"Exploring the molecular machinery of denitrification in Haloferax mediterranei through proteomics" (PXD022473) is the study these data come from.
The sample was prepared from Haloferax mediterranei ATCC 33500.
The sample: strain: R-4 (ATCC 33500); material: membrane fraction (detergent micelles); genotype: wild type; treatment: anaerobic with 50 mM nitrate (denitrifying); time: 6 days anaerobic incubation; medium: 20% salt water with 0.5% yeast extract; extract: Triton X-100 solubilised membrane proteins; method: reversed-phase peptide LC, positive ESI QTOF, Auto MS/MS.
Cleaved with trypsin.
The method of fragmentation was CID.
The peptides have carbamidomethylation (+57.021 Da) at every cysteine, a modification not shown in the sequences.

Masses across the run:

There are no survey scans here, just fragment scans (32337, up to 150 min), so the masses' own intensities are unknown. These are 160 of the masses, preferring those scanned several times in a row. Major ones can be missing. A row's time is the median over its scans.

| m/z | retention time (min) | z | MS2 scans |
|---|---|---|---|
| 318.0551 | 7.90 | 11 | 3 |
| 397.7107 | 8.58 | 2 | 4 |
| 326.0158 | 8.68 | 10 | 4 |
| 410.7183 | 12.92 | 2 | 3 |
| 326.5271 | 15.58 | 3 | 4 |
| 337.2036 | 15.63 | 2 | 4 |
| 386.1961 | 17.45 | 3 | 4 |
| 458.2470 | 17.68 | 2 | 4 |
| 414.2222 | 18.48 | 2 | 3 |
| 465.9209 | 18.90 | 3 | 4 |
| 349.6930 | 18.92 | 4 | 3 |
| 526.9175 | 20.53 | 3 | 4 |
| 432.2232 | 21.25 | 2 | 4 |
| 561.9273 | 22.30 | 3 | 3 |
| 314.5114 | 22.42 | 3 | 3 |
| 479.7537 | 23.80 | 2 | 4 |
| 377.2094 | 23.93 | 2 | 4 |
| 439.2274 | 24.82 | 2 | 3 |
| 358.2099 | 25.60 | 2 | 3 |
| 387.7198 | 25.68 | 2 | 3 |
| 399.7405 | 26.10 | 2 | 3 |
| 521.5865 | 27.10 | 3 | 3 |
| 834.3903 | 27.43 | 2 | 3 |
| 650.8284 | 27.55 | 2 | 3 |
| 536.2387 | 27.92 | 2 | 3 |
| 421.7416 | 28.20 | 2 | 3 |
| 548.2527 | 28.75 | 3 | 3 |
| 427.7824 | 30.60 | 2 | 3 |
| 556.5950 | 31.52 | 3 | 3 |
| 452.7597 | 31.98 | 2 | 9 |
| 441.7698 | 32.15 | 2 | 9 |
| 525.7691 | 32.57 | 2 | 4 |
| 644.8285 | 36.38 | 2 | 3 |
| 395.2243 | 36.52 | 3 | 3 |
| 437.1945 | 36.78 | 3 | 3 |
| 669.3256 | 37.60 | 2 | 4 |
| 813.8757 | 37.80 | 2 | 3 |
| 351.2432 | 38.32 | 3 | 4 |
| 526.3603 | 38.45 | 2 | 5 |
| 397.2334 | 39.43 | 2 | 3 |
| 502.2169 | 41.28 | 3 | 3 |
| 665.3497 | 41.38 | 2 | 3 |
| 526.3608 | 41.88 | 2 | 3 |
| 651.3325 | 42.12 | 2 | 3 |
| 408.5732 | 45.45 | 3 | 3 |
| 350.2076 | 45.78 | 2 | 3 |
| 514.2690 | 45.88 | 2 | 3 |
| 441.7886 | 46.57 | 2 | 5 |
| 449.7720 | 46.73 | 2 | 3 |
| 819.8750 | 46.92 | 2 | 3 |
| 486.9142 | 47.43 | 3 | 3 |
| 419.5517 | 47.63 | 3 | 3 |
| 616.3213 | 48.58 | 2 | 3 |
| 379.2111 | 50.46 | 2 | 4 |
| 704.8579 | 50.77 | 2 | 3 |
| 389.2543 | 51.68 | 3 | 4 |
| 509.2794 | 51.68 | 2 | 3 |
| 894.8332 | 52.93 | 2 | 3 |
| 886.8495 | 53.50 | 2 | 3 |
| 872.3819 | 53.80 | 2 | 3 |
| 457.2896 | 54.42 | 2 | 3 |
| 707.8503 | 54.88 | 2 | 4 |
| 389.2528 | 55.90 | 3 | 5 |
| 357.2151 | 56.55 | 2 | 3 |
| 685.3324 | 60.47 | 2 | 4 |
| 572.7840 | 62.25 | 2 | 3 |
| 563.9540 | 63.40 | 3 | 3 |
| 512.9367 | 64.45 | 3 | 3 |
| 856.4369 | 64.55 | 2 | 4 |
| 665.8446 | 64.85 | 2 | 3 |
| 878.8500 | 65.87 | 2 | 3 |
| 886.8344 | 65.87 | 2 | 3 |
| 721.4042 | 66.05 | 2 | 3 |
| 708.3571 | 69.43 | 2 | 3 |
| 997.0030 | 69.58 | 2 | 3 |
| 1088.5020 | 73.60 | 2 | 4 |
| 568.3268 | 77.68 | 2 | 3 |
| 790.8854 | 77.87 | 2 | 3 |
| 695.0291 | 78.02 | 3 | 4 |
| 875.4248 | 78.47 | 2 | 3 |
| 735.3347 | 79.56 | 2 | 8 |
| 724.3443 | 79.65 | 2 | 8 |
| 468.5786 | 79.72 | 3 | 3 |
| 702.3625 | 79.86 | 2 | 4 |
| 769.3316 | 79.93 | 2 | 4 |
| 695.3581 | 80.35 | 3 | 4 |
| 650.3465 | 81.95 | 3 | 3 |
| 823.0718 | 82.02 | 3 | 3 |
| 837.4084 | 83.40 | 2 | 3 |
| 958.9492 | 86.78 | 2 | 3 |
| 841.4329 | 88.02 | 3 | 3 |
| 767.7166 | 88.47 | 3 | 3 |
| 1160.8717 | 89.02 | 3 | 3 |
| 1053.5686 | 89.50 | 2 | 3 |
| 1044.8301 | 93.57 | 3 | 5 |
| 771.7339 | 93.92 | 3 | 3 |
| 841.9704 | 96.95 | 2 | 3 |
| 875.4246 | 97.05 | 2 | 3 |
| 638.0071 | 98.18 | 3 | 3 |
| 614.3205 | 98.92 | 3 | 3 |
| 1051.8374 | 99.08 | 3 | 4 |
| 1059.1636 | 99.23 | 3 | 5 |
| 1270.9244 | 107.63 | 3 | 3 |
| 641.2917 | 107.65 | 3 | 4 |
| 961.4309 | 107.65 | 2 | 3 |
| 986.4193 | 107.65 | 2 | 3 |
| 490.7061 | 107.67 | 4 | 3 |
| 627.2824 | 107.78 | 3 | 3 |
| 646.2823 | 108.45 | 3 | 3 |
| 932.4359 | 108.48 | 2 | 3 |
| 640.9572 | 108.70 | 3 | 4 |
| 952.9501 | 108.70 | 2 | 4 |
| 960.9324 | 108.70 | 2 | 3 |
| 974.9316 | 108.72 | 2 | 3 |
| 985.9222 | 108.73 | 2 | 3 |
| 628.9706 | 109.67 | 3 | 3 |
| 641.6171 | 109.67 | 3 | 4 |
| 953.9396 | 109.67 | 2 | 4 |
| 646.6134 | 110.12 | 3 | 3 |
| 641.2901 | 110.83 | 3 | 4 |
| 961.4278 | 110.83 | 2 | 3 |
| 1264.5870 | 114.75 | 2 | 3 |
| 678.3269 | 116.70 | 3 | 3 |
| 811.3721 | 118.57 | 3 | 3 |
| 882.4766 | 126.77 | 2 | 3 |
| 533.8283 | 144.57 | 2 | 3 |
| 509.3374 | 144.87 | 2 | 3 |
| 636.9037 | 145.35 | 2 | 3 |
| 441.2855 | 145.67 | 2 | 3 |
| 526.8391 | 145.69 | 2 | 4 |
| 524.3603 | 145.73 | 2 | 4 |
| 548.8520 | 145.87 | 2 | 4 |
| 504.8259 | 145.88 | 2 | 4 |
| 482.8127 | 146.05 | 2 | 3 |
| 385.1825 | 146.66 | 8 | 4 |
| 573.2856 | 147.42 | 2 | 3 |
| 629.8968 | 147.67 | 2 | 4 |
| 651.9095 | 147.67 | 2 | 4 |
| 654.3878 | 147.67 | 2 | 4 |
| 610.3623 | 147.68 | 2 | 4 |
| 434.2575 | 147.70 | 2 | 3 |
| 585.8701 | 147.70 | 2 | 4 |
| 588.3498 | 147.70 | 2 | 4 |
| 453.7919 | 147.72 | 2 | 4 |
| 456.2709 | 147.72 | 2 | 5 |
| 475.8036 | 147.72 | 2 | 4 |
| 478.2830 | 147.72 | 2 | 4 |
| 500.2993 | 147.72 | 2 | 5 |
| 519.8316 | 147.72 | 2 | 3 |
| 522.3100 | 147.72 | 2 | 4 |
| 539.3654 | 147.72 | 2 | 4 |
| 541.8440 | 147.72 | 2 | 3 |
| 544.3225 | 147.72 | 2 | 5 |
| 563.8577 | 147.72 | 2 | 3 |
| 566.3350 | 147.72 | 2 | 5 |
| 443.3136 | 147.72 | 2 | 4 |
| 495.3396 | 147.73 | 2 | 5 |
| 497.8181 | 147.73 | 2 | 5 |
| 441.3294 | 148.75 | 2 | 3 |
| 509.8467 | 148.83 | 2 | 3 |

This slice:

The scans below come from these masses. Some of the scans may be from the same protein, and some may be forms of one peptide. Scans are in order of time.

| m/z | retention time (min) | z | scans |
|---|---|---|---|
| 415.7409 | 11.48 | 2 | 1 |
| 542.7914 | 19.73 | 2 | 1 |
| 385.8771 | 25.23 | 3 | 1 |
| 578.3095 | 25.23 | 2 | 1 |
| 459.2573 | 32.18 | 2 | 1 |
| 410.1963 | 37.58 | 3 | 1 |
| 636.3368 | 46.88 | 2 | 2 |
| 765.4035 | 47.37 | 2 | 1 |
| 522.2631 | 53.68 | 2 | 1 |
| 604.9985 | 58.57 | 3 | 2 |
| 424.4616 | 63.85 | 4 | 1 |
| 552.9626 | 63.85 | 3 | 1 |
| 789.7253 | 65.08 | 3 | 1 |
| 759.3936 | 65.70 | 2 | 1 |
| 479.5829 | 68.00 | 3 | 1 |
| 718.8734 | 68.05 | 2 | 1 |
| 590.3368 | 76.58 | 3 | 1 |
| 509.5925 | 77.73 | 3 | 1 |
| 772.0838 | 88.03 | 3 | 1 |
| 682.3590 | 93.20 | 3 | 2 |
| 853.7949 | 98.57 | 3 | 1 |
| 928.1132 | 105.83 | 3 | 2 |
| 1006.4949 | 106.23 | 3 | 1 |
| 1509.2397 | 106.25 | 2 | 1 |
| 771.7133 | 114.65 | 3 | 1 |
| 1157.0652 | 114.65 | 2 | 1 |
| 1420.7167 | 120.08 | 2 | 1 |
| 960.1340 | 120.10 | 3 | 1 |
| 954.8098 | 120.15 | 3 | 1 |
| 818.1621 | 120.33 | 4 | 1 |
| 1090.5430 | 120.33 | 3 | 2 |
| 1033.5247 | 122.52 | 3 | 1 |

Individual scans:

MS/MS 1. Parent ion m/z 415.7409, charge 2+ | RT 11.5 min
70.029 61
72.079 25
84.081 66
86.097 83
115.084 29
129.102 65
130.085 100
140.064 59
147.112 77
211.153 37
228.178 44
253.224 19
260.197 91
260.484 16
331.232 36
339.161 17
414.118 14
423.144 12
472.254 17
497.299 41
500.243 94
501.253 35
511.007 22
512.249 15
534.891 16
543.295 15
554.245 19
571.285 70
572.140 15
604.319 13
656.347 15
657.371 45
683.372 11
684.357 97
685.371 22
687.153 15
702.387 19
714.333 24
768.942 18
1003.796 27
Call: RVDEALK [85%] / none of these [15%]
From: Small ribosomal subunit protein uS7 (rps7, I3R1G8)
Assignments: 72.079 = imm. V; 84.081 = imm. K-NH3; 86.097 = imm. L/I; 129.102 = y_1-H2O; 130.085 = y_1-NH3; 147.112 = y_1; 228.178 = a_2; 260.197 = y_2; 331.232 = y_3; 500.243 = b_4; 554.245 = b_5-NH3; 571.285 = b_5; 656.347 = y_6-H2O; 684.357 = b_6

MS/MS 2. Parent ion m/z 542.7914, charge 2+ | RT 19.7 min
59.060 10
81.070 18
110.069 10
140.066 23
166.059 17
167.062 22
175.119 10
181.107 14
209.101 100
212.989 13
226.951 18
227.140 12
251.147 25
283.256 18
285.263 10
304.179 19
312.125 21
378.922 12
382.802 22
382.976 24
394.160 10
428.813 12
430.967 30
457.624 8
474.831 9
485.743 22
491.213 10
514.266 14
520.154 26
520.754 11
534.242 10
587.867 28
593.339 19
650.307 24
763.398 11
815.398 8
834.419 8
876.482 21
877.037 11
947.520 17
Call: HAILGSTTER [99%]
From: Universal stress protein (uspA, I3R355)
Assignments: 110.069 = imm. H; 175.119 = y_1; 181.107 = a_2; 209.101 = b_2; 304.179 = b_3-H2O; 650.307 = y_6; 763.398 = y_7; 876.482 = y_8; 947.520 = y_9

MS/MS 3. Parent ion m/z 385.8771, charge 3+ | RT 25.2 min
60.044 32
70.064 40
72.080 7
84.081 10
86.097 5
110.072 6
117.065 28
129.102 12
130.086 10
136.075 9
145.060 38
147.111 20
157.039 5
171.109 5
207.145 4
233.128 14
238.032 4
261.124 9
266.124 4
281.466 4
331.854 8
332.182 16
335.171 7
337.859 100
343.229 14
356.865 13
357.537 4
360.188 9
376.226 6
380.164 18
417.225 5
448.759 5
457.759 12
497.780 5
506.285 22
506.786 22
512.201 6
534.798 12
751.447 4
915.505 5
Call: SGPYVAHTPVK [99%]
From: Uncharacterized protein (HFX_1054, I3R3G0)
Assignments: 60.044 = a_1; 70.064 = imm. P; 72.080 = imm. V; 84.081 = imm. K-NH3; 110.072 = imm. H; 117.065 = a_2; 129.102 = y_1-H2O; 130.086 = y_1-NH3; 136.075 = imm. Y; 145.060 = b_2; 147.111 = y_1; 233.128 = internal PY-CO; 261.124 = internal PY; 337.859 = y_9 3+; 343.229 = y_3; 356.865 = y_10 3+; 376.226 = y_7 2+; 448.759 = y_8-H2O 2+; 457.759 = y_8 2+; 497.780 = y_9-NH3 2+; 506.285 = y_9 2+; 506.786 = y_9 2+ M+1; 534.798 = y_10 2+; 751.447 = y_7

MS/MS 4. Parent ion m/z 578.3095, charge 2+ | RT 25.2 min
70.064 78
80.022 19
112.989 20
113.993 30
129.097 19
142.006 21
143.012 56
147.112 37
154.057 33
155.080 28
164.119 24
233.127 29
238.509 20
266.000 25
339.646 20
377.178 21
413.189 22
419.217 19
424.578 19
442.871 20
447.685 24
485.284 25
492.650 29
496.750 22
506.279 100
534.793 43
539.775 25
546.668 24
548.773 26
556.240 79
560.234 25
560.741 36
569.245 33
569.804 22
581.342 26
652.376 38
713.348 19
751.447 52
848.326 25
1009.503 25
The same neutral mass as scan 3, in a different charge state and at about the same time. Shared peaks include scan 3's y_1, y_7, y_9 2+ and y_10 2+.
Call: SGPYVAHTPVK [99%]
From: Uncharacterized protein (HFX_1054, I3R3G0)
Assignments: 70.064 = imm. P; 147.112 = y_1; 506.279 = y_9 2+; 534.793 = y_10 2+; 569.804 = precursor-NH3 2+; 581.342 = y_5; 652.376 = y_6; 751.447 = y_7; 1009.503 = b_10

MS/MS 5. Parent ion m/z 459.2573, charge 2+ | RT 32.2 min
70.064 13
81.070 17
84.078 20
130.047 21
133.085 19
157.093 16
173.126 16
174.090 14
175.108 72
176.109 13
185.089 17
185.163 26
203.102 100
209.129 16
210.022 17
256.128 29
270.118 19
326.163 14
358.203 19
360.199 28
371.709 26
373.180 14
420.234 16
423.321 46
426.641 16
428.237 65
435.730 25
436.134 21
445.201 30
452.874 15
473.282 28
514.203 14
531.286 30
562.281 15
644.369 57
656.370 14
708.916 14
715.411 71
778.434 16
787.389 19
Call: TTALDIQR [50%] / none of these [50%]
From: Poly(3-hydroxyalkanoate) polymerase subunit PhaC (phaC1, I3R7Z6), if the peptide is right
Assignments: 175.108 = a_2; 185.089 = b_2-H2O; 203.102 = b_2; 256.128 = b_3-H2O; 358.203 = y_6 2+; 531.286 = y_4; 644.369 = y_5; 715.411 = y_6

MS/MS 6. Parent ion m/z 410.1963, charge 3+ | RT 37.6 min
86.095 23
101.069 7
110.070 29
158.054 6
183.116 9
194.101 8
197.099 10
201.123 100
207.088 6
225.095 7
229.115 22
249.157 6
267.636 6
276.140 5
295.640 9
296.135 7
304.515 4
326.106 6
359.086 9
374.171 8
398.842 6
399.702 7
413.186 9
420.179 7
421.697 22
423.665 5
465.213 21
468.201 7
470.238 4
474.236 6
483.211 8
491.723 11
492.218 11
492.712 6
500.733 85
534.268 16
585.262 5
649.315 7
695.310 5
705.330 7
Call: DIASHGNPFDR [99%]
From: Uncharacterized protein (HFX_1054, I3R3G0)
Assignments: 86.095 = imm. L/I; 110.070 = imm. H; 201.123 = a_2; 229.115 = b_2; 267.636 = y_4 2+; 296.135 = internal ASH; 413.186 = y_7-NH3 2+; 421.697 = y_7 2+; 465.213 = y_8 2+; 491.723 = y_9-H2O 2+; 492.218 = y_9-NH3 2+; 500.733 = y_9 2+; 534.268 = y_4; 695.310 = b_7; 705.330 = y_6

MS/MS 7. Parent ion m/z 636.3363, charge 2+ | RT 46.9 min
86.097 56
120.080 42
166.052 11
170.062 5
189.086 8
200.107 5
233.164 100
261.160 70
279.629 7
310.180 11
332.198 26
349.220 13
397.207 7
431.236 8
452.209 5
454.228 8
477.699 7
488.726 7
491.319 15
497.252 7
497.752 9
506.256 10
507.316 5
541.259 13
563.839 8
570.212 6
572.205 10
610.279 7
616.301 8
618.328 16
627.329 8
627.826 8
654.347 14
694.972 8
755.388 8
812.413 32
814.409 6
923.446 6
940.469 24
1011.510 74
Call: FIAQGTLSGSYK [99%]
From: Small ribosomal subunit protein uS7 (rps7, I3R1G8)
Assignments: 86.097 = imm. L/I; 120.080 = imm. F; 233.164 = a_2; 261.160 = b_2; 310.180 = y_2; 332.198 = b_3; 397.207 = y_3; 454.228 = y_4; 497.252 = y_10-H2O 2+; 497.752 = y_10-NH3 2+; 506.256 = y_10 2+; 541.259 = y_5; 618.328 = b_6; 627.329 = precursor-H2O 2+; 627.826 = precursor-NH3 2+; 654.347 = y_6; 755.388 = y_7; 812.413 = y_8; 923.446 = y_9-NH3; 940.469 = y_9; 1011.510 = y_10

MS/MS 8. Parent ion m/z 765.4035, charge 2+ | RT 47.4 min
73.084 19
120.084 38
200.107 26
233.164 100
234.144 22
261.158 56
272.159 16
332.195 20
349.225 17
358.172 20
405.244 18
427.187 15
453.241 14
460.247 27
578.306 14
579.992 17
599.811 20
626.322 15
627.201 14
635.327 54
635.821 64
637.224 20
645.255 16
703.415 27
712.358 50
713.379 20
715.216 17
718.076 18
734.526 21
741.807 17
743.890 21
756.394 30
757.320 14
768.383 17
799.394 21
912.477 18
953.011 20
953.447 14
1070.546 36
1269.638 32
Relative to scan 7, the neutral mass is about 258.13 Da heavier. Recurring here: scan 7's b_2 and b_3. Moved by the same mass: that scan's y_4 to 712.358 (y_6 here), y_5 to 799.394 (y_7 here), y_6 to 912.477 (y_8 here), y_8 to 1070.546 (y_10 here), y_10 to 1269.638 (y_12 here).
Call: FIAQGTLSGSYK(+43.01)SK [85%] / none of these [15%]
From: Small ribosomal subunit protein uS7 (rps7, I3R1G8)
Assignments: 120.084 = imm. F; 233.164 = a_2; 234.144 = y_2; 261.158 = b_2; 272.159 = internal GTL; 332.195 = b_3; 358.172 = internal AQGT; 405.244 = y_3; 460.247 = b_4; 599.811 = y_11 2+; 626.322 = y_12-H2O 2+; 635.327 = y_12 2+; 712.358 = y_6; 756.394 = precursor-H2O 2+; 799.394 = y_7; 912.477 = y_8; 1070.546 = y_10; 1269.638 = y_12

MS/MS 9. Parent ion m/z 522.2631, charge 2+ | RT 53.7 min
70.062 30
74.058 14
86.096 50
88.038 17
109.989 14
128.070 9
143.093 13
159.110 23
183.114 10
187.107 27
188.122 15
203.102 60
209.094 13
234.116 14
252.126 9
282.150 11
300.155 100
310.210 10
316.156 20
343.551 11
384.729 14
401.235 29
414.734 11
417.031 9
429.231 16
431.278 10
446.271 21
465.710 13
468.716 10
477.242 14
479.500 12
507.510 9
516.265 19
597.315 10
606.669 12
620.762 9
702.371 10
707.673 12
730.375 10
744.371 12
Call: SVELSVEPPS [90%]
From: Uncharacterized protein (HFX_1054, I3R3G0)
Assignments: 70.062 = imm. P; 86.096 = imm. L/I; 88.038 = y_1-H2O; 159.110 = a_2; 187.107 = b_2; 203.102 = y_2; 282.150 = y_3-H2O; 300.155 = y_3; 316.156 = b_3; 401.235 = a_4; 429.231 = b_4; 516.265 = b_5; 597.315 = b_6-H2O; 744.371 = b_7

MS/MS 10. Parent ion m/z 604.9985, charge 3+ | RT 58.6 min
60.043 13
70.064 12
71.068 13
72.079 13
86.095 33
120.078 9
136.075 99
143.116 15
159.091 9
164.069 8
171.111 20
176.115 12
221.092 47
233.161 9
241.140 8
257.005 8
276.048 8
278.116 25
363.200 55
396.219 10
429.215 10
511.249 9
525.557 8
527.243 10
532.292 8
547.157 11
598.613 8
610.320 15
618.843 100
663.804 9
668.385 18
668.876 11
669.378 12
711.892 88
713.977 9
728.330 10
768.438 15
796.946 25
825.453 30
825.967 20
Call: YGGISVPQAVDVAPQRR [90%]
From: Small ribosomal subunit protein uS7 (rps7, I3R1G8)
Assignments: 60.043 = imm. S; 70.064 = imm. P; 72.079 = imm. V; 86.095 = imm. L/I; 136.075 = imm. Y; 171.111 = internal GI; 221.092 = b_2; 278.116 = b_3; 511.249 = internal PQAVD; 610.320 = y_11-NH3 2+; 618.843 = y_11 2+; 668.385 = y_12 2+; 711.892 = y_13 2+; 768.438 = y_14 2+; 796.946 = y_15 2+; 825.453 = y_16 2+

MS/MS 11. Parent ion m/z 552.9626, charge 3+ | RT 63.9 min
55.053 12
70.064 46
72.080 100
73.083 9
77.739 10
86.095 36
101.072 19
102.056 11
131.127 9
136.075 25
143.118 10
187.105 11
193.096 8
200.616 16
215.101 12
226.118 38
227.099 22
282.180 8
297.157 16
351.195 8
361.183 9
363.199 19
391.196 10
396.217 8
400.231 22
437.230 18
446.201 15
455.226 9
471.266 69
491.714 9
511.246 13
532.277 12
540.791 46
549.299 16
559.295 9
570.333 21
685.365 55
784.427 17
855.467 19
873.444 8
Call: YGGISVPQAVDVAPQR [99%]
From: Small ribosomal subunit protein uS7 (rps7, I3R1G8)
Assignments: 70.064 = imm. P; 72.080 = imm. V; 73.083 = imm. V M+1; 86.095 = imm. L/I; 136.075 = imm. Y; 187.105 = internal SV; 193.096 = a_2; 200.616 = y_3 2+; 215.101 = internal VD; 226.118 = internal PQ; 297.157 = internal PQA; 363.199 = a_4; 391.196 = b_4; 400.231 = y_3; 471.266 = y_4; 511.246 = internal PQAVD; 532.277 = y_10-NH3 2+; 540.791 = y_10 2+; 570.333 = y_5; 685.365 = y_6; 784.427 = y_7; 855.467 = y_8; 873.444 = b_9

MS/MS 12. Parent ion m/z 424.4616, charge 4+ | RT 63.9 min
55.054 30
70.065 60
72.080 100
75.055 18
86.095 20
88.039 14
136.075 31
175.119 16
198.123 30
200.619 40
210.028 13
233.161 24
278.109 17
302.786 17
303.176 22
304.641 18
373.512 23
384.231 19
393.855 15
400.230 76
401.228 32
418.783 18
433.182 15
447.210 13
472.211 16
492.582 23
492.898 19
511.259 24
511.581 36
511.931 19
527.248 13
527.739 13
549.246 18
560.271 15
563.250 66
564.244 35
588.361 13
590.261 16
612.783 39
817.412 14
Call: YGGISVPQAVDVAPQR + a calcium ion in place of two protons (+37.947 Da) (site open) [40%] / none of these [60%]
From: Small ribosomal subunit protein uS7 (rps7, I3R1G8), if the peptide is right
Assignments: 70.065 = imm. P; 72.080 = imm. V; 86.095 = imm. L/I; 136.075 = imm. Y; 175.119 = y_1; 200.619 = y_3 2+; 303.176 = y_2; 400.230 = y_3; 447.210 = y_8 2+

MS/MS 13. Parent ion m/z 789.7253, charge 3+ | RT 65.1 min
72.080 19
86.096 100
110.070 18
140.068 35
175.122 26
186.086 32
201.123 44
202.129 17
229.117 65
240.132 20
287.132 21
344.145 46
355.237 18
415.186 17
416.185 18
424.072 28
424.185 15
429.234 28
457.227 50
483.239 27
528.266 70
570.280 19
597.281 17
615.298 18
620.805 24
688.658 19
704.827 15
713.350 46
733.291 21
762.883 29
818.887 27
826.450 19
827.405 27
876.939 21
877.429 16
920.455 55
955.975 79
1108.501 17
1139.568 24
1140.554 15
Call: LDDLASVEVGQTPSEVIHSENK [99%]
From: Poly(3-hydroxyalkanoate) polymerase subunit PhaC (phaC1, I3R7Z6)
Assignments: 72.080 = imm. V; 86.096 = imm. L/I; 110.070 = imm. H; 186.086 = internal GQ; 201.123 = a_2; 229.117 = b_2; 287.132 = internal GQT; 344.145 = b_3; 429.234 = a_4; 457.227 = b_4; 528.266 = b_5; 570.280 = y_10 2+; 597.281 = b_6-H2O; 615.298 = b_6; 620.805 = y_11 2+; 704.827 = y_13-NH3 2+; 713.350 = y_13 2+; 762.883 = y_14 2+; 818.887 = y_15-NH3 2+; 826.450 = y_7; 827.405 = y_15 2+; 876.939 = y_16 2+; 920.455 = y_17 2+; 955.975 = y_18 2+; 1139.568 = y_10

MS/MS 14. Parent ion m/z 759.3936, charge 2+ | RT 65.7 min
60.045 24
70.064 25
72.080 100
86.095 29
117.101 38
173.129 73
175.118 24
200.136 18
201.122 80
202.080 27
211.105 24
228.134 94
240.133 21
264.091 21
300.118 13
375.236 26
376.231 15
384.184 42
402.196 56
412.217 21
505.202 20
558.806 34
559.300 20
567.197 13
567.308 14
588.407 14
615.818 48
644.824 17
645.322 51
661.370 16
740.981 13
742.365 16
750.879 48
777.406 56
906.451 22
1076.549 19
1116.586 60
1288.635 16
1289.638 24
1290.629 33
Call: SLSNPLETDSVSLR [99%]
From: Uncharacterized protein (HFX_1054, I3R3G0)
Assignments: 60.045 = a_1; 70.064 = imm. P; 72.080 = imm. V; 86.095 = imm. L/I; 173.129 = a_2; 175.118 = y_1; 201.122 = b_2; 202.080 = internal SN; 375.236 = y_3; 384.184 = b_4-H2O; 402.196 = b_4; 412.217 = internal LSNP; 558.806 = y_10 2+; 615.818 = y_11 2+; 750.879 = precursor-NH3 2+; 777.406 = y_7; 906.451 = y_8; 1116.586 = y_10

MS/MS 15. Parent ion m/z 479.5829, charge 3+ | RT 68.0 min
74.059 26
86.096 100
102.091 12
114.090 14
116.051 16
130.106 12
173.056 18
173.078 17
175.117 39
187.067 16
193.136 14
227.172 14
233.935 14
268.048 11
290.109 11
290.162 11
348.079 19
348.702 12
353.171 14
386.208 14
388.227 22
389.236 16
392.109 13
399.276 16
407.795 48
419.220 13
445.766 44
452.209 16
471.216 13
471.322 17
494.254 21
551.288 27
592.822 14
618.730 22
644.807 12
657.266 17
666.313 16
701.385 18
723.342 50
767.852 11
Call: LDASLTLGDYVNR [90%]
From: Poly(3-hydroxyalkanoate) polymerase subunit PhaC (phaC1, I3R7Z6)
Assignments: 74.059 = imm. T; 86.096 = imm. L/I; 175.117 = y_1; 388.227 = y_3; 551.288 = y_4; 666.313 = y_5; 723.342 = y_6

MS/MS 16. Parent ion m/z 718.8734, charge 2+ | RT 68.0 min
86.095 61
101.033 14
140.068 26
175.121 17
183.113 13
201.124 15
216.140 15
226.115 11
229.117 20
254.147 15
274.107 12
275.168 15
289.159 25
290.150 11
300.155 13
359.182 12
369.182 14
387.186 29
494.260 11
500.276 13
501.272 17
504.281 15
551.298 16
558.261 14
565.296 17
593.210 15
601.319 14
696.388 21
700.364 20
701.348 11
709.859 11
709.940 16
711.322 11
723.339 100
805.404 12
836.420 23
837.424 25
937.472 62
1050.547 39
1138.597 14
Same neutral mass as scan 15, in a different charge state and at about the same time. The peaks in common include scan 15's y_1, y_4 and y_6.
Call: LDASLTLGDYVNR [99%]
From: Poly(3-hydroxyalkanoate) polymerase subunit PhaC (phaC1, I3R7Z6)
Assignments: 86.095 = imm. L/I; 175.121 = y_1; 201.124 = a_2; 229.117 = b_2; 289.159 = y_2; 300.155 = b_3; 369.182 = b_4-H2O; 387.186 = b_4; 500.276 = b_5; 551.298 = y_4; 601.319 = b_6; 696.388 = b_7-H2O; 709.859 = precursor-H2O 2+; 723.339 = y_6; 836.420 = y_7; 837.424 = y_7 M+1; 937.472 = y_8; 1050.547 = y_9

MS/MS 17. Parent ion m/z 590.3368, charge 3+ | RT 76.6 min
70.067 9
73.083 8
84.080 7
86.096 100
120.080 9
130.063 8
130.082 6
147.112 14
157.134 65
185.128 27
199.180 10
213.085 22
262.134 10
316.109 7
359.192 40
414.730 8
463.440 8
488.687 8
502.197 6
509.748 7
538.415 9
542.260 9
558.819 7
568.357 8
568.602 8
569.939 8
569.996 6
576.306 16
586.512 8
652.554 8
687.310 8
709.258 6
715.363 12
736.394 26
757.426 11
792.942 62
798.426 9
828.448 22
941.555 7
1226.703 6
Call: ALINRPYILDLQPDK [99%]
From: Poly(3-hydroxyalkanoate) polymerase subunit PhaC (phaC1, I3R7Z6)
Assignments: 70.067 = imm. P; 84.080 = imm. K-NH3; 86.096 = imm. L/I; 147.112 = y_1; 157.134 = a_2; 185.128 = b_2; 213.085 = internal PD; 359.192 = y_3; 414.730 = y_7 2+; 568.357 = b_5; 715.363 = y_6; 736.394 = y_12 2+; 792.942 = y_13 2+; 828.448 = y_7; 941.555 = b_8

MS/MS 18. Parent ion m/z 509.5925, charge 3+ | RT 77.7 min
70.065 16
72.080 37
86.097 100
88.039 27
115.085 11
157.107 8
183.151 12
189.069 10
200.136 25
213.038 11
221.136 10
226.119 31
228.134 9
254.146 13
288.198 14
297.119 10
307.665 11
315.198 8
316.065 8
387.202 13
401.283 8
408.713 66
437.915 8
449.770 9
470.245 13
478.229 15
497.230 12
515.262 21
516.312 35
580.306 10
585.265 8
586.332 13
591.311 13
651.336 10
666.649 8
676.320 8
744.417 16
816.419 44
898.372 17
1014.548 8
Call: DVHGTLCDLDLLR [90%]
From: Phenylalanine--tRNA ligase alpha subunit (pheS, I3R8P5)
Assignments: 72.080 = imm. V; 86.097 = imm. L/I; 88.039 = a_1; 157.107 = y_1-H2O; 288.198 = y_2; 315.198 = y_5 2+; 401.283 = y_3; 497.230 = b_9-H2O 2+; 516.312 = y_4; 744.417 = y_6; 898.372 = b_8

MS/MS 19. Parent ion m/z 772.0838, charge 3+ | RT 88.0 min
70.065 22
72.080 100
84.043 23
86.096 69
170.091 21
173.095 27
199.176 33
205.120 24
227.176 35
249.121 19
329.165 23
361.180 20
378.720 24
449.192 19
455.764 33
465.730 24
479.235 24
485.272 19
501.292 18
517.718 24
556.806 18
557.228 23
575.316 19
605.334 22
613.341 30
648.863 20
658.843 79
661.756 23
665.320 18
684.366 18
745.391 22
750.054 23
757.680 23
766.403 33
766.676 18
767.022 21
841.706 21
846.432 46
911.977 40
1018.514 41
Call: LRDAGITTVGQLATAEAATLADR [90%]
From: Poly(3-hydroxyalkanoate) polymerase subunit PhaC (phaC1, I3R7Z6)
Assignments: 72.080 = imm. V; 84.043 = imm. E-H2O; 86.096 = imm. L/I; 361.180 = y_3; 556.806 = b_11 2+; 575.316 = y_5; 613.341 = b_12 2+; 648.863 = b_13 2+; 766.403 = precursor-NH3 3+; 846.432 = y_8; 911.977 = b_19-H2O 2+; 1018.514 = y_10

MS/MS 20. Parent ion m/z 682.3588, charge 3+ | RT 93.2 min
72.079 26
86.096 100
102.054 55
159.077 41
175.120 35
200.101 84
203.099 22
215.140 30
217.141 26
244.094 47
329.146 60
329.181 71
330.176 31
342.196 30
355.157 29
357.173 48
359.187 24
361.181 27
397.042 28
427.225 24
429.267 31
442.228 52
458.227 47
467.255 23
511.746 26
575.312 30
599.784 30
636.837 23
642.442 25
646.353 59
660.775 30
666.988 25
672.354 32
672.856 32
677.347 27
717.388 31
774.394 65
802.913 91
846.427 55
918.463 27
Against scan 19, the neutral mass is about 269.18 Da lighter. Shared peaks include scan 19's y_3, y_5 and y_8.
Call: DAGITTVGQLATAEAATLADR [90%]
From: Poly(3-hydroxyalkanoate) polymerase subunit PhaC (phaC1, I3R7Z6)
Assignments: 72.079 = imm. V; 86.096 = imm. L/I; 102.054 = imm. E; 159.077 = a_2; 175.120 = y_1; 244.094 = b_3; 329.181 = a_4; 357.173 = b_4; 361.181 = y_3; 458.227 = b_5; 575.312 = y_5; 646.353 = y_6; 717.388 = y_7; 846.427 = y_8

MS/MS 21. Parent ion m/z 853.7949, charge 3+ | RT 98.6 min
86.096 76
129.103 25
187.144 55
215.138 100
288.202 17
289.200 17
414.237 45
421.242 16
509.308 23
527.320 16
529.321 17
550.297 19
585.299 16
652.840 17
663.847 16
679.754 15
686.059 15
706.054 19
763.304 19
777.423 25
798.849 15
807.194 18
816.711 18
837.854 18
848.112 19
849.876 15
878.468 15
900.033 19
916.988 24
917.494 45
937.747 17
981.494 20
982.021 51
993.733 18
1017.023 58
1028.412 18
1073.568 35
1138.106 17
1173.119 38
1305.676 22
Call: TIAQLAEATDLKPETVTGAVFDLR [90%]
From: Phenylalanine--tRNA ligase alpha subunit (pheS, I3R8P5)
Assignments: 86.096 = imm. L/I; 187.144 = a_2; 215.138 = b_2; 288.202 = y_2; 414.237 = b_4; 509.308 = b_5-H2O; 527.320 = b_5; 550.297 = y_4; 652.840 = y_12 2+; 777.423 = y_7; 848.112 = precursor-NH3 3+; 878.468 = y_8; 916.988 = y_17 2+; 917.494 = y_17 2+ M+1; 1017.023 = y_19 2+; 1073.568 = y_20 2+; 1173.119 = y_22 2+

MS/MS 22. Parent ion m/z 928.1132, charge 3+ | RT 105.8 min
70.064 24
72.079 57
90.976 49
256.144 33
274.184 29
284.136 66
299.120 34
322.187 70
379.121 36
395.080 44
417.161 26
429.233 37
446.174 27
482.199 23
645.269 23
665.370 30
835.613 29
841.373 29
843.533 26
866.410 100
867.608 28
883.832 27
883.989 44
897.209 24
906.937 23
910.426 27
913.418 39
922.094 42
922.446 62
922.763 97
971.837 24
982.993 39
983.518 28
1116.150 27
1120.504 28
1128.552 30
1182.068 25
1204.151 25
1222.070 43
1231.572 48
Call: WPGGEYEFENDVVSALTRPPTDFR [60%] / none of these [40%]
From: Uncharacterized protein (HFX_1054, I3R3G0), if the peptide is right
Assignments: 70.064 = imm. P; 72.079 = imm. V; 256.144 = a_2; 284.136 = b_2; 322.187 = y_2; 922.094 = precursor-H2O 3+; 922.446 = precursor-NH3 3+; 1128.552 = y_19 2+; 1222.070 = b_22-H2O 2+

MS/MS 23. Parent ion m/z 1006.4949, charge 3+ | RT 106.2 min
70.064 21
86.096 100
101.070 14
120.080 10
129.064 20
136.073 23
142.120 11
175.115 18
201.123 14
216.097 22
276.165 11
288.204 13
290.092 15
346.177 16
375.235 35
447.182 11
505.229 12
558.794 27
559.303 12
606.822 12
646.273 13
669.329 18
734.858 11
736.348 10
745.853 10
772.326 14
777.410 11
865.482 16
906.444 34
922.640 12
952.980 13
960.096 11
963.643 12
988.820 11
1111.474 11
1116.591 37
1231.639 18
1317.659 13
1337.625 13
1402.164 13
Against scan 14, this peptide measures about 1499.69 Da heavier. Recurring here: scan 14's y_3, y_7, y_8, y_10 and y_10 2+.
Call: TNPYEGAGTGYLLYSLSNPLETDSVSLR [90%]
From: Uncharacterized protein (HFX_1054, I3R3G0)
Assignments: 70.064 = imm. P; 86.096 = imm. L/I; 101.070 = internal GA-CO; 129.064 = internal GA; 136.073 = imm. Y; 201.123 = internal SL; 216.097 = b_2; 288.204 = y_2; 375.235 = y_3; 558.794 = y_10 2+; 606.822 = y_11-H2O 2+; 772.326 = b_8-H2O; 777.410 = y_7; 906.444 = y_8; 1111.474 = b_11; 1116.591 = y_10; 1317.659 = y_12; 1337.625 = b_13

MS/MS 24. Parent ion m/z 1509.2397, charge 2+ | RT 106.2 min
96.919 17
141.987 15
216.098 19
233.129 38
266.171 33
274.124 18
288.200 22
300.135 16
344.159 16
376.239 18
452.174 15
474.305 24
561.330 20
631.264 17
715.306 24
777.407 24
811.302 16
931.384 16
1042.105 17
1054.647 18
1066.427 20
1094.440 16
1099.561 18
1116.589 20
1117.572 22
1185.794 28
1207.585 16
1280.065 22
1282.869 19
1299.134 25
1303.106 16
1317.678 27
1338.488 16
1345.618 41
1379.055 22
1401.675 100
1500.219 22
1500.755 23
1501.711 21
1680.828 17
Same neutral mass as scan 23, at another charge and at about the same time. The peaks in common include that scan's b_2, y_2, y_7, y_10 and y_12.
Call: TNPYEGAGTGYLLYSLSNPLETDSVSLR [90%]
From: Uncharacterized protein (HFX_1054, I3R3G0)
Assignments: 216.098 = b_2; 288.200 = y_2; 474.305 = y_4; 561.330 = y_5; 715.306 = b_7-H2O; 777.407 = y_7; 931.384 = b_10-NH3; 1094.440 = b_11-NH3; 1099.561 = y_10-NH3; 1116.589 = y_10; 1317.678 = y_12; 1401.675 = y_26 2+; 1500.219 = precursor-H2O 2+; 1500.755 = precursor-NH3 2+; 1680.828 = y_15

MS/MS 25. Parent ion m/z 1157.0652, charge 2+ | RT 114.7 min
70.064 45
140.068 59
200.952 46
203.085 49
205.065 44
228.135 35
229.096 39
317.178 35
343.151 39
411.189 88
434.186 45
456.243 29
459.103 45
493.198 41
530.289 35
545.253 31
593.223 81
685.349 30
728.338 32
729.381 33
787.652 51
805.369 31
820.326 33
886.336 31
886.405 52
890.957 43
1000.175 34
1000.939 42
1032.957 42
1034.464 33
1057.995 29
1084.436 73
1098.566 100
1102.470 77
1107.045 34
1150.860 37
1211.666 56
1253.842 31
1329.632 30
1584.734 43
Call: TTAAEALAQQLIGAADYDVQTY [60%] / none of these [40%]
From: Small ribosomal subunit protein uS7 (rps7, I3R1G8), if the peptide is right
Assignments: 411.189 = y_3; 545.253 = b_6; 729.381 = b_8; 886.336 = y_7-NH3; 1098.566 = b_11; 1102.470 = y_10; 1211.666 = b_12; 1584.734 = y_14

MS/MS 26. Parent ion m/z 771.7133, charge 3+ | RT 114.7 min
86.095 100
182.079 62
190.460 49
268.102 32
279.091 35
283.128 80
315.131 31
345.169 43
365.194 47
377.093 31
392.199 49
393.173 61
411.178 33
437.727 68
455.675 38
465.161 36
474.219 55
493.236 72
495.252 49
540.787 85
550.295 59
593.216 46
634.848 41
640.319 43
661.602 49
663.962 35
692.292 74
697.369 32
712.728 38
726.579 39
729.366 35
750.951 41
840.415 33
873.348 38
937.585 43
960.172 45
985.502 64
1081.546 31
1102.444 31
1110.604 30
Call: TTAAEALAQQLIGAADYDVQTY [60%] / none of these [40%]
From: Small ribosomal subunit protein uS7 (rps7, I3R1G8), if the peptide is right
Assignments: 86.095 = imm. L/I; 182.079 = y_1; 283.128 = y_2; 315.131 = internal GAAD; 393.173 = y_3-H2O; 465.161 = internal ADYD; 474.219 = b_5; 493.236 = y_4-NH3; 640.319 = b_7-H2O; 729.366 = b_8; 840.415 = b_9-NH3; 985.502 = b_10; 1081.546 = b_11-NH3

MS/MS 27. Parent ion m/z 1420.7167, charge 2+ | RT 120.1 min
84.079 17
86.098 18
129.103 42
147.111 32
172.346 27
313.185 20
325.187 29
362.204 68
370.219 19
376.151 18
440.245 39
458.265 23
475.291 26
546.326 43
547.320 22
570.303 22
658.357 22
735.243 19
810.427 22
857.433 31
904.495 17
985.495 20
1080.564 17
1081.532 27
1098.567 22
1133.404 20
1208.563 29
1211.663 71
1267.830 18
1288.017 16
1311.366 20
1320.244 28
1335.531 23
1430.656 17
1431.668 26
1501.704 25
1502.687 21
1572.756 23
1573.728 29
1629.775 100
Call: TTAAEALAQQLIGAADYDVQTYAISQK [90%]
From: Small ribosomal subunit protein uS7 (rps7, I3R1G8)
Assignments: 86.098 = imm. L/I; 129.103 = y_1-H2O; 147.111 = y_1; 313.185 = internal LAQ; 362.204 = y_3; 458.265 = y_4-NH3; 475.291 = y_4; 546.326 = y_5; 810.427 = y_7; 857.433 = b_9; 985.495 = b_10; 1080.564 = b_11-H2O; 1081.532 = b_11-NH3; 1098.567 = b_11; 1211.663 = b_12; 1430.656 = y_12; 1431.668 = y_12 M+1; 1501.704 = y_13; 1572.756 = y_14; 1629.775 = y_15

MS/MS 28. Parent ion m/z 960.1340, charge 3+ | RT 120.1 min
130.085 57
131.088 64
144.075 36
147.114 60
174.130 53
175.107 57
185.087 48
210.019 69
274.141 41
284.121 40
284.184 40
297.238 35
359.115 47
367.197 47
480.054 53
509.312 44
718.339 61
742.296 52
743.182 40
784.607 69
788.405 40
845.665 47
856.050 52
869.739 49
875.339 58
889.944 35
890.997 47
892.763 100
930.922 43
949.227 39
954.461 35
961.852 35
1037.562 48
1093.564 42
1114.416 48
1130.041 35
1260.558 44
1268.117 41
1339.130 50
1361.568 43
Call: unknown

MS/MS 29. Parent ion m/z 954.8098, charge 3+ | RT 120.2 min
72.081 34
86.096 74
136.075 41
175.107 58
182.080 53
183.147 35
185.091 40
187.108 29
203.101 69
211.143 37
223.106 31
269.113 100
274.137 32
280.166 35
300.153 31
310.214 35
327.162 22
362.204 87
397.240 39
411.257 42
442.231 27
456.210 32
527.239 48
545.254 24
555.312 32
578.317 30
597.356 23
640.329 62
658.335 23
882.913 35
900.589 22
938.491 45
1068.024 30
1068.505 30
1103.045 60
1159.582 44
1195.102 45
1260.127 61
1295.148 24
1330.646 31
Call: TTAAEALAQQLIGAADYDVQTYAISQK and a sodium ion in place of a proton (+21.982 Da), position not fixed by the fragments [40%] / none of these [60%]
From: Small ribosomal subunit protein uS7 (rps7, I3R1G8), if the peptide is right
Assignments: 72.081 = imm. V; 86.096 = imm. L/I; 136.075 = imm. Y; 175.107 = a_2; 185.091 = b_2-H2O; 203.101 = b_2; 274.137 = b_3; 327.162 = b_4-H2O; 362.204 = y_3; 456.210 = b_5-H2O; 527.239 = b_6-H2O; 545.254 = b_6; 640.329 = b_7-H2O; 658.335 = b_7; 882.913 = y_16 2+; 938.491 = y_8; 1103.045 = y_20 2+; 1159.582 = y_21 2+; 1195.102 = y_22 2+; 1295.148 = y_24 2+; 1330.646 = y_25 2+

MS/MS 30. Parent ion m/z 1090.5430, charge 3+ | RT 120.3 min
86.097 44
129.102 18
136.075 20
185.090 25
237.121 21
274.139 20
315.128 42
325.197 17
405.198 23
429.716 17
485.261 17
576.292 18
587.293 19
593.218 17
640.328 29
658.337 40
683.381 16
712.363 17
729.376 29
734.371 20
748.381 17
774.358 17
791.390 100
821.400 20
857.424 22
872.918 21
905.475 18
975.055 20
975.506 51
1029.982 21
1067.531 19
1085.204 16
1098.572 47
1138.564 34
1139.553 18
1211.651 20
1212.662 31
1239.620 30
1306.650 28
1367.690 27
Call: TTAAEALAQQLIGAADYDVQTYAISQK(+43.01)EEK [40%] / none of these [60%]
From: Small ribosomal subunit protein uS7 (rps7, I3R1G8), if the peptide is right
Assignments: 86.097 = imm. L/I; 129.102 = y_1-H2O; 136.075 = imm. Y; 185.090 = b_2-H2O; 274.139 = b_3; 315.128 = internal GAAD; 405.198 = y_3; 576.292 = y_4; 640.328 = b_7-H2O; 658.337 = b_7; 729.376 = b_8; 774.358 = y_6-NH3; 791.390 = y_6; 857.424 = b_9; 872.918 = y_14 2+; 975.506 = y_8; 1029.982 = y_18 2+; 1098.572 = b_11; 1138.564 = y_9; 1211.651 = b_12; 1239.620 = y_10; 1306.650 = y_23 2+; 1367.690 = y_11

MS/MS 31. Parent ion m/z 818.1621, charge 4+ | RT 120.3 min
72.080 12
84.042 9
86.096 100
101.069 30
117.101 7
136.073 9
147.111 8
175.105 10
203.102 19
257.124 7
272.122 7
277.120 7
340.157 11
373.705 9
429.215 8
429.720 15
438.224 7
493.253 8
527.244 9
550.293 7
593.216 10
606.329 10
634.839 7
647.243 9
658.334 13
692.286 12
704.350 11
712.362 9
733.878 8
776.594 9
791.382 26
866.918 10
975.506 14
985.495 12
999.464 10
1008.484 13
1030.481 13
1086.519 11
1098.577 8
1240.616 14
Call: TTAAEALAQQLIGAADYDVQTYAISQK(+43.01)EEK [40%] / none of these [60%]
From: Small ribosomal subunit protein uS7 (rps7, I3R1G8), if the peptide is right
Assignments: 72.080 = imm. V; 86.096 = imm. L/I; 101.069 = imm. Q; 136.073 = imm. Y; 147.111 = y_1; 175.105 = a_2; 203.102 = b_2; 257.124 = internal QQ; 272.122 = internal AAE; 527.244 = b_6-H2O; 658.334 = b_7; 704.350 = y_5; 733.878 = y_12 2+; 791.382 = y_6; 975.506 = y_8; 985.495 = b_10; 1086.519 = y_19 2+; 1098.577 = b_11

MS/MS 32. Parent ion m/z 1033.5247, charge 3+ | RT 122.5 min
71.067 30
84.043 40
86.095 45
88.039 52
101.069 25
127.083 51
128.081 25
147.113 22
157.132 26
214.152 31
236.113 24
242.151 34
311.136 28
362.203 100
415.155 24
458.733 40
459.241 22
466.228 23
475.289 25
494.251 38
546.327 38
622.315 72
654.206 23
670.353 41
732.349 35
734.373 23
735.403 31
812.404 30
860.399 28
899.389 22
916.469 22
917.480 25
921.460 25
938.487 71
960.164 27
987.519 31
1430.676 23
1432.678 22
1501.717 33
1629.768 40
Call: SK(+43.01)TTAAEALAQQLIGAADYDVQTYAISQK [20%] / (+43.01)-SKTTAAEALAQQLIGAADYDVQTYAISQK [5%] / none of these [75%]
Too few site-determining ions to place the modification firmly.
From: Small ribosomal subunit protein uS7 (rps7, I3R1G8), if the peptide is right
Assignments (first sequence): 84.043 = imm. E-H2O; 86.095 = imm. L/I; 88.039 = imm. D; 101.069 = imm. Q; 147.113 = y_1; 242.151 = internal QL; 362.203 = y_3; 458.733 = b_9 2+; 475.289 = y_4; 494.251 = b_10 2+; 546.327 = y_5; 622.315 = b_12 2+; 670.353 = b_13-NH3 2+; 732.349 = b_7; 735.403 = b_14 2+; 916.469 = b_9; 917.480 = b_9 M+1; 921.460 = y_8-NH3; 938.487 = y_8; 987.519 = b_10; 1430.676 = y_12; 1501.717 = y_13; 1629.768 = y_15

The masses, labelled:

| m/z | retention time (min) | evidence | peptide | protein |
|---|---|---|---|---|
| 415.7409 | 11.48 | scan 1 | RVDEALK | rps7 |
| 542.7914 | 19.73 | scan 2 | HAILGSTTER | uspA |
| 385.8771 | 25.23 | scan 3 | SGPYVAHTPVK | Uncharacterized protein (I3R3G0) |
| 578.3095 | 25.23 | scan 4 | SGPYVAHTPVK | Uncharacterized protein (I3R3G0) |
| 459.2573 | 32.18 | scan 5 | TTALDIQR (uncertain) | phaC1, if the peptide is right |
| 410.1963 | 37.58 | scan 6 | DIASHGNPFDR | Uncharacterized protein (I3R3G0) |
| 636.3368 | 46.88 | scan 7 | FIAQGTLSGSYK | rps7 |
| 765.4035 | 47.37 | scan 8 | FIAQGTLSGSYK(+43.01)SK | rps7 |
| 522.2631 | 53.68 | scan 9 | SVELSVEPPS | Uncharacterized protein (I3R3G0) |
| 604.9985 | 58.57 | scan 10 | YGGISVPQAVDVAPQRR | rps7 |
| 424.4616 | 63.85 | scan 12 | YGGISVPQAVDVAPQR + a calcium ion in place of two protons (+37.947 Da) (site open) (only a guess) | rps7, if the peptide is right |
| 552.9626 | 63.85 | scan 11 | YGGISVPQAVDVAPQR | rps7 |
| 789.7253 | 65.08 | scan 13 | LDDLASVEVGQTPSEVIHSENK | phaC1 |
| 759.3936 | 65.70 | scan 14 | SLSNPLETDSVSLR | Uncharacterized protein (I3R3G0) |
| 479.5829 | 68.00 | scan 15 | LDASLTLGDYVNR | phaC1 |
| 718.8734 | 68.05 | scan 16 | LDASLTLGDYVNR | phaC1 |
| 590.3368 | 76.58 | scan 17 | ALINRPYILDLQPDK | phaC1 |
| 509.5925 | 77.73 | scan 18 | DVHGTLCDLDLLR | pheS |
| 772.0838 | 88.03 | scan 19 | LRDAGITTVGQLATAEAATLADR | phaC1 |
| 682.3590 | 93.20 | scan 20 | DAGITTVGQLATAEAATLADR | phaC1 |
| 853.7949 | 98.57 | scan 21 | TIAQLAEATDLKPETVTGAVFDLR | pheS |
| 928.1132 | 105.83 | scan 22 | WPGGEYEFENDVVSALTRPPTDFR (uncertain) | Uncharacterized protein (I3R3G0), if the peptide is right |
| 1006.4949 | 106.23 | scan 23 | TNPYEGAGTGYLLYSLSNPLETDSVSLR | Uncharacterized protein (I3R3G0) |
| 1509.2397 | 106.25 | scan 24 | TNPYEGAGTGYLLYSLSNPLETDSVSLR | Uncharacterized protein (I3R3G0) |
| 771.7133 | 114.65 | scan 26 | TTAAEALAQQLIGAADYDVQTY (uncertain) | rps7, if the peptide is right |
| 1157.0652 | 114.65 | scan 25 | TTAAEALAQQLIGAADYDVQTY (uncertain) | rps7, if the peptide is right |
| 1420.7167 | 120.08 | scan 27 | TTAAEALAQQLIGAADYDVQTYAISQK | rps7 |
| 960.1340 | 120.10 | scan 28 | unknown | - |
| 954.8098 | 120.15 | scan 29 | TTAAEALAQQLIGAADYDVQTYAISQK and a sodium ion in place of a proton (+21.982 Da), position not fixed by the fragments (only a guess) | rps7, if the peptide is right |
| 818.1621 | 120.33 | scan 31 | TTAAEALAQQLIGAADYDVQTYAISQK(+43.01)EEK (only a guess) | rps7, if the peptide is right |
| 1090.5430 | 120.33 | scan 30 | TTAAEALAQQLIGAADYDVQTYAISQK(+43.01)EEK (only a guess) | rps7, if the peptide is right |
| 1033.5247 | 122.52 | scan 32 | SK(+43.01)TTAAEALAQQLIGAADYDVQTYAISQK (only a guess) | rps7, if the peptide is right |

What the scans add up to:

- Scans 1, 7, 8, 10, 11 and 27: 6 peptides of Small ribosomal subunit protein uS7 (rps7, I3R1G8). These scans cover residues 130-193 of its 204 residues. Scans 12, 25, 26, 29, 30, 31 and 32 may belong here too.
- Scans 3, 4, 6, 9, 14, 23 and 24: 5 peptides of Uncharacterized protein (HFX_1054, I3R3G0). These scans cover residues 128-166, 229-239 and 282-291 of its 291 residues. Scan 22 may belong here too.
- Scans 13, 15, 16, 17, 19 and 20: 5 peptides of Poly(3-hydroxyalkanoate) polymerase subunit PhaC (phaC1, I3R7Z6). These scans cover residues 34-55, 78-92, 116-128 and 400-422 of its 442 residues. Scan 5 may belong here too.
- Scans 18 and 21: 2 peptides of Phenylalanine--tRNA ligase alpha subunit (pheS, I3R8P5). These scans cover residues 21-44 and 481-493 of its 499 residues.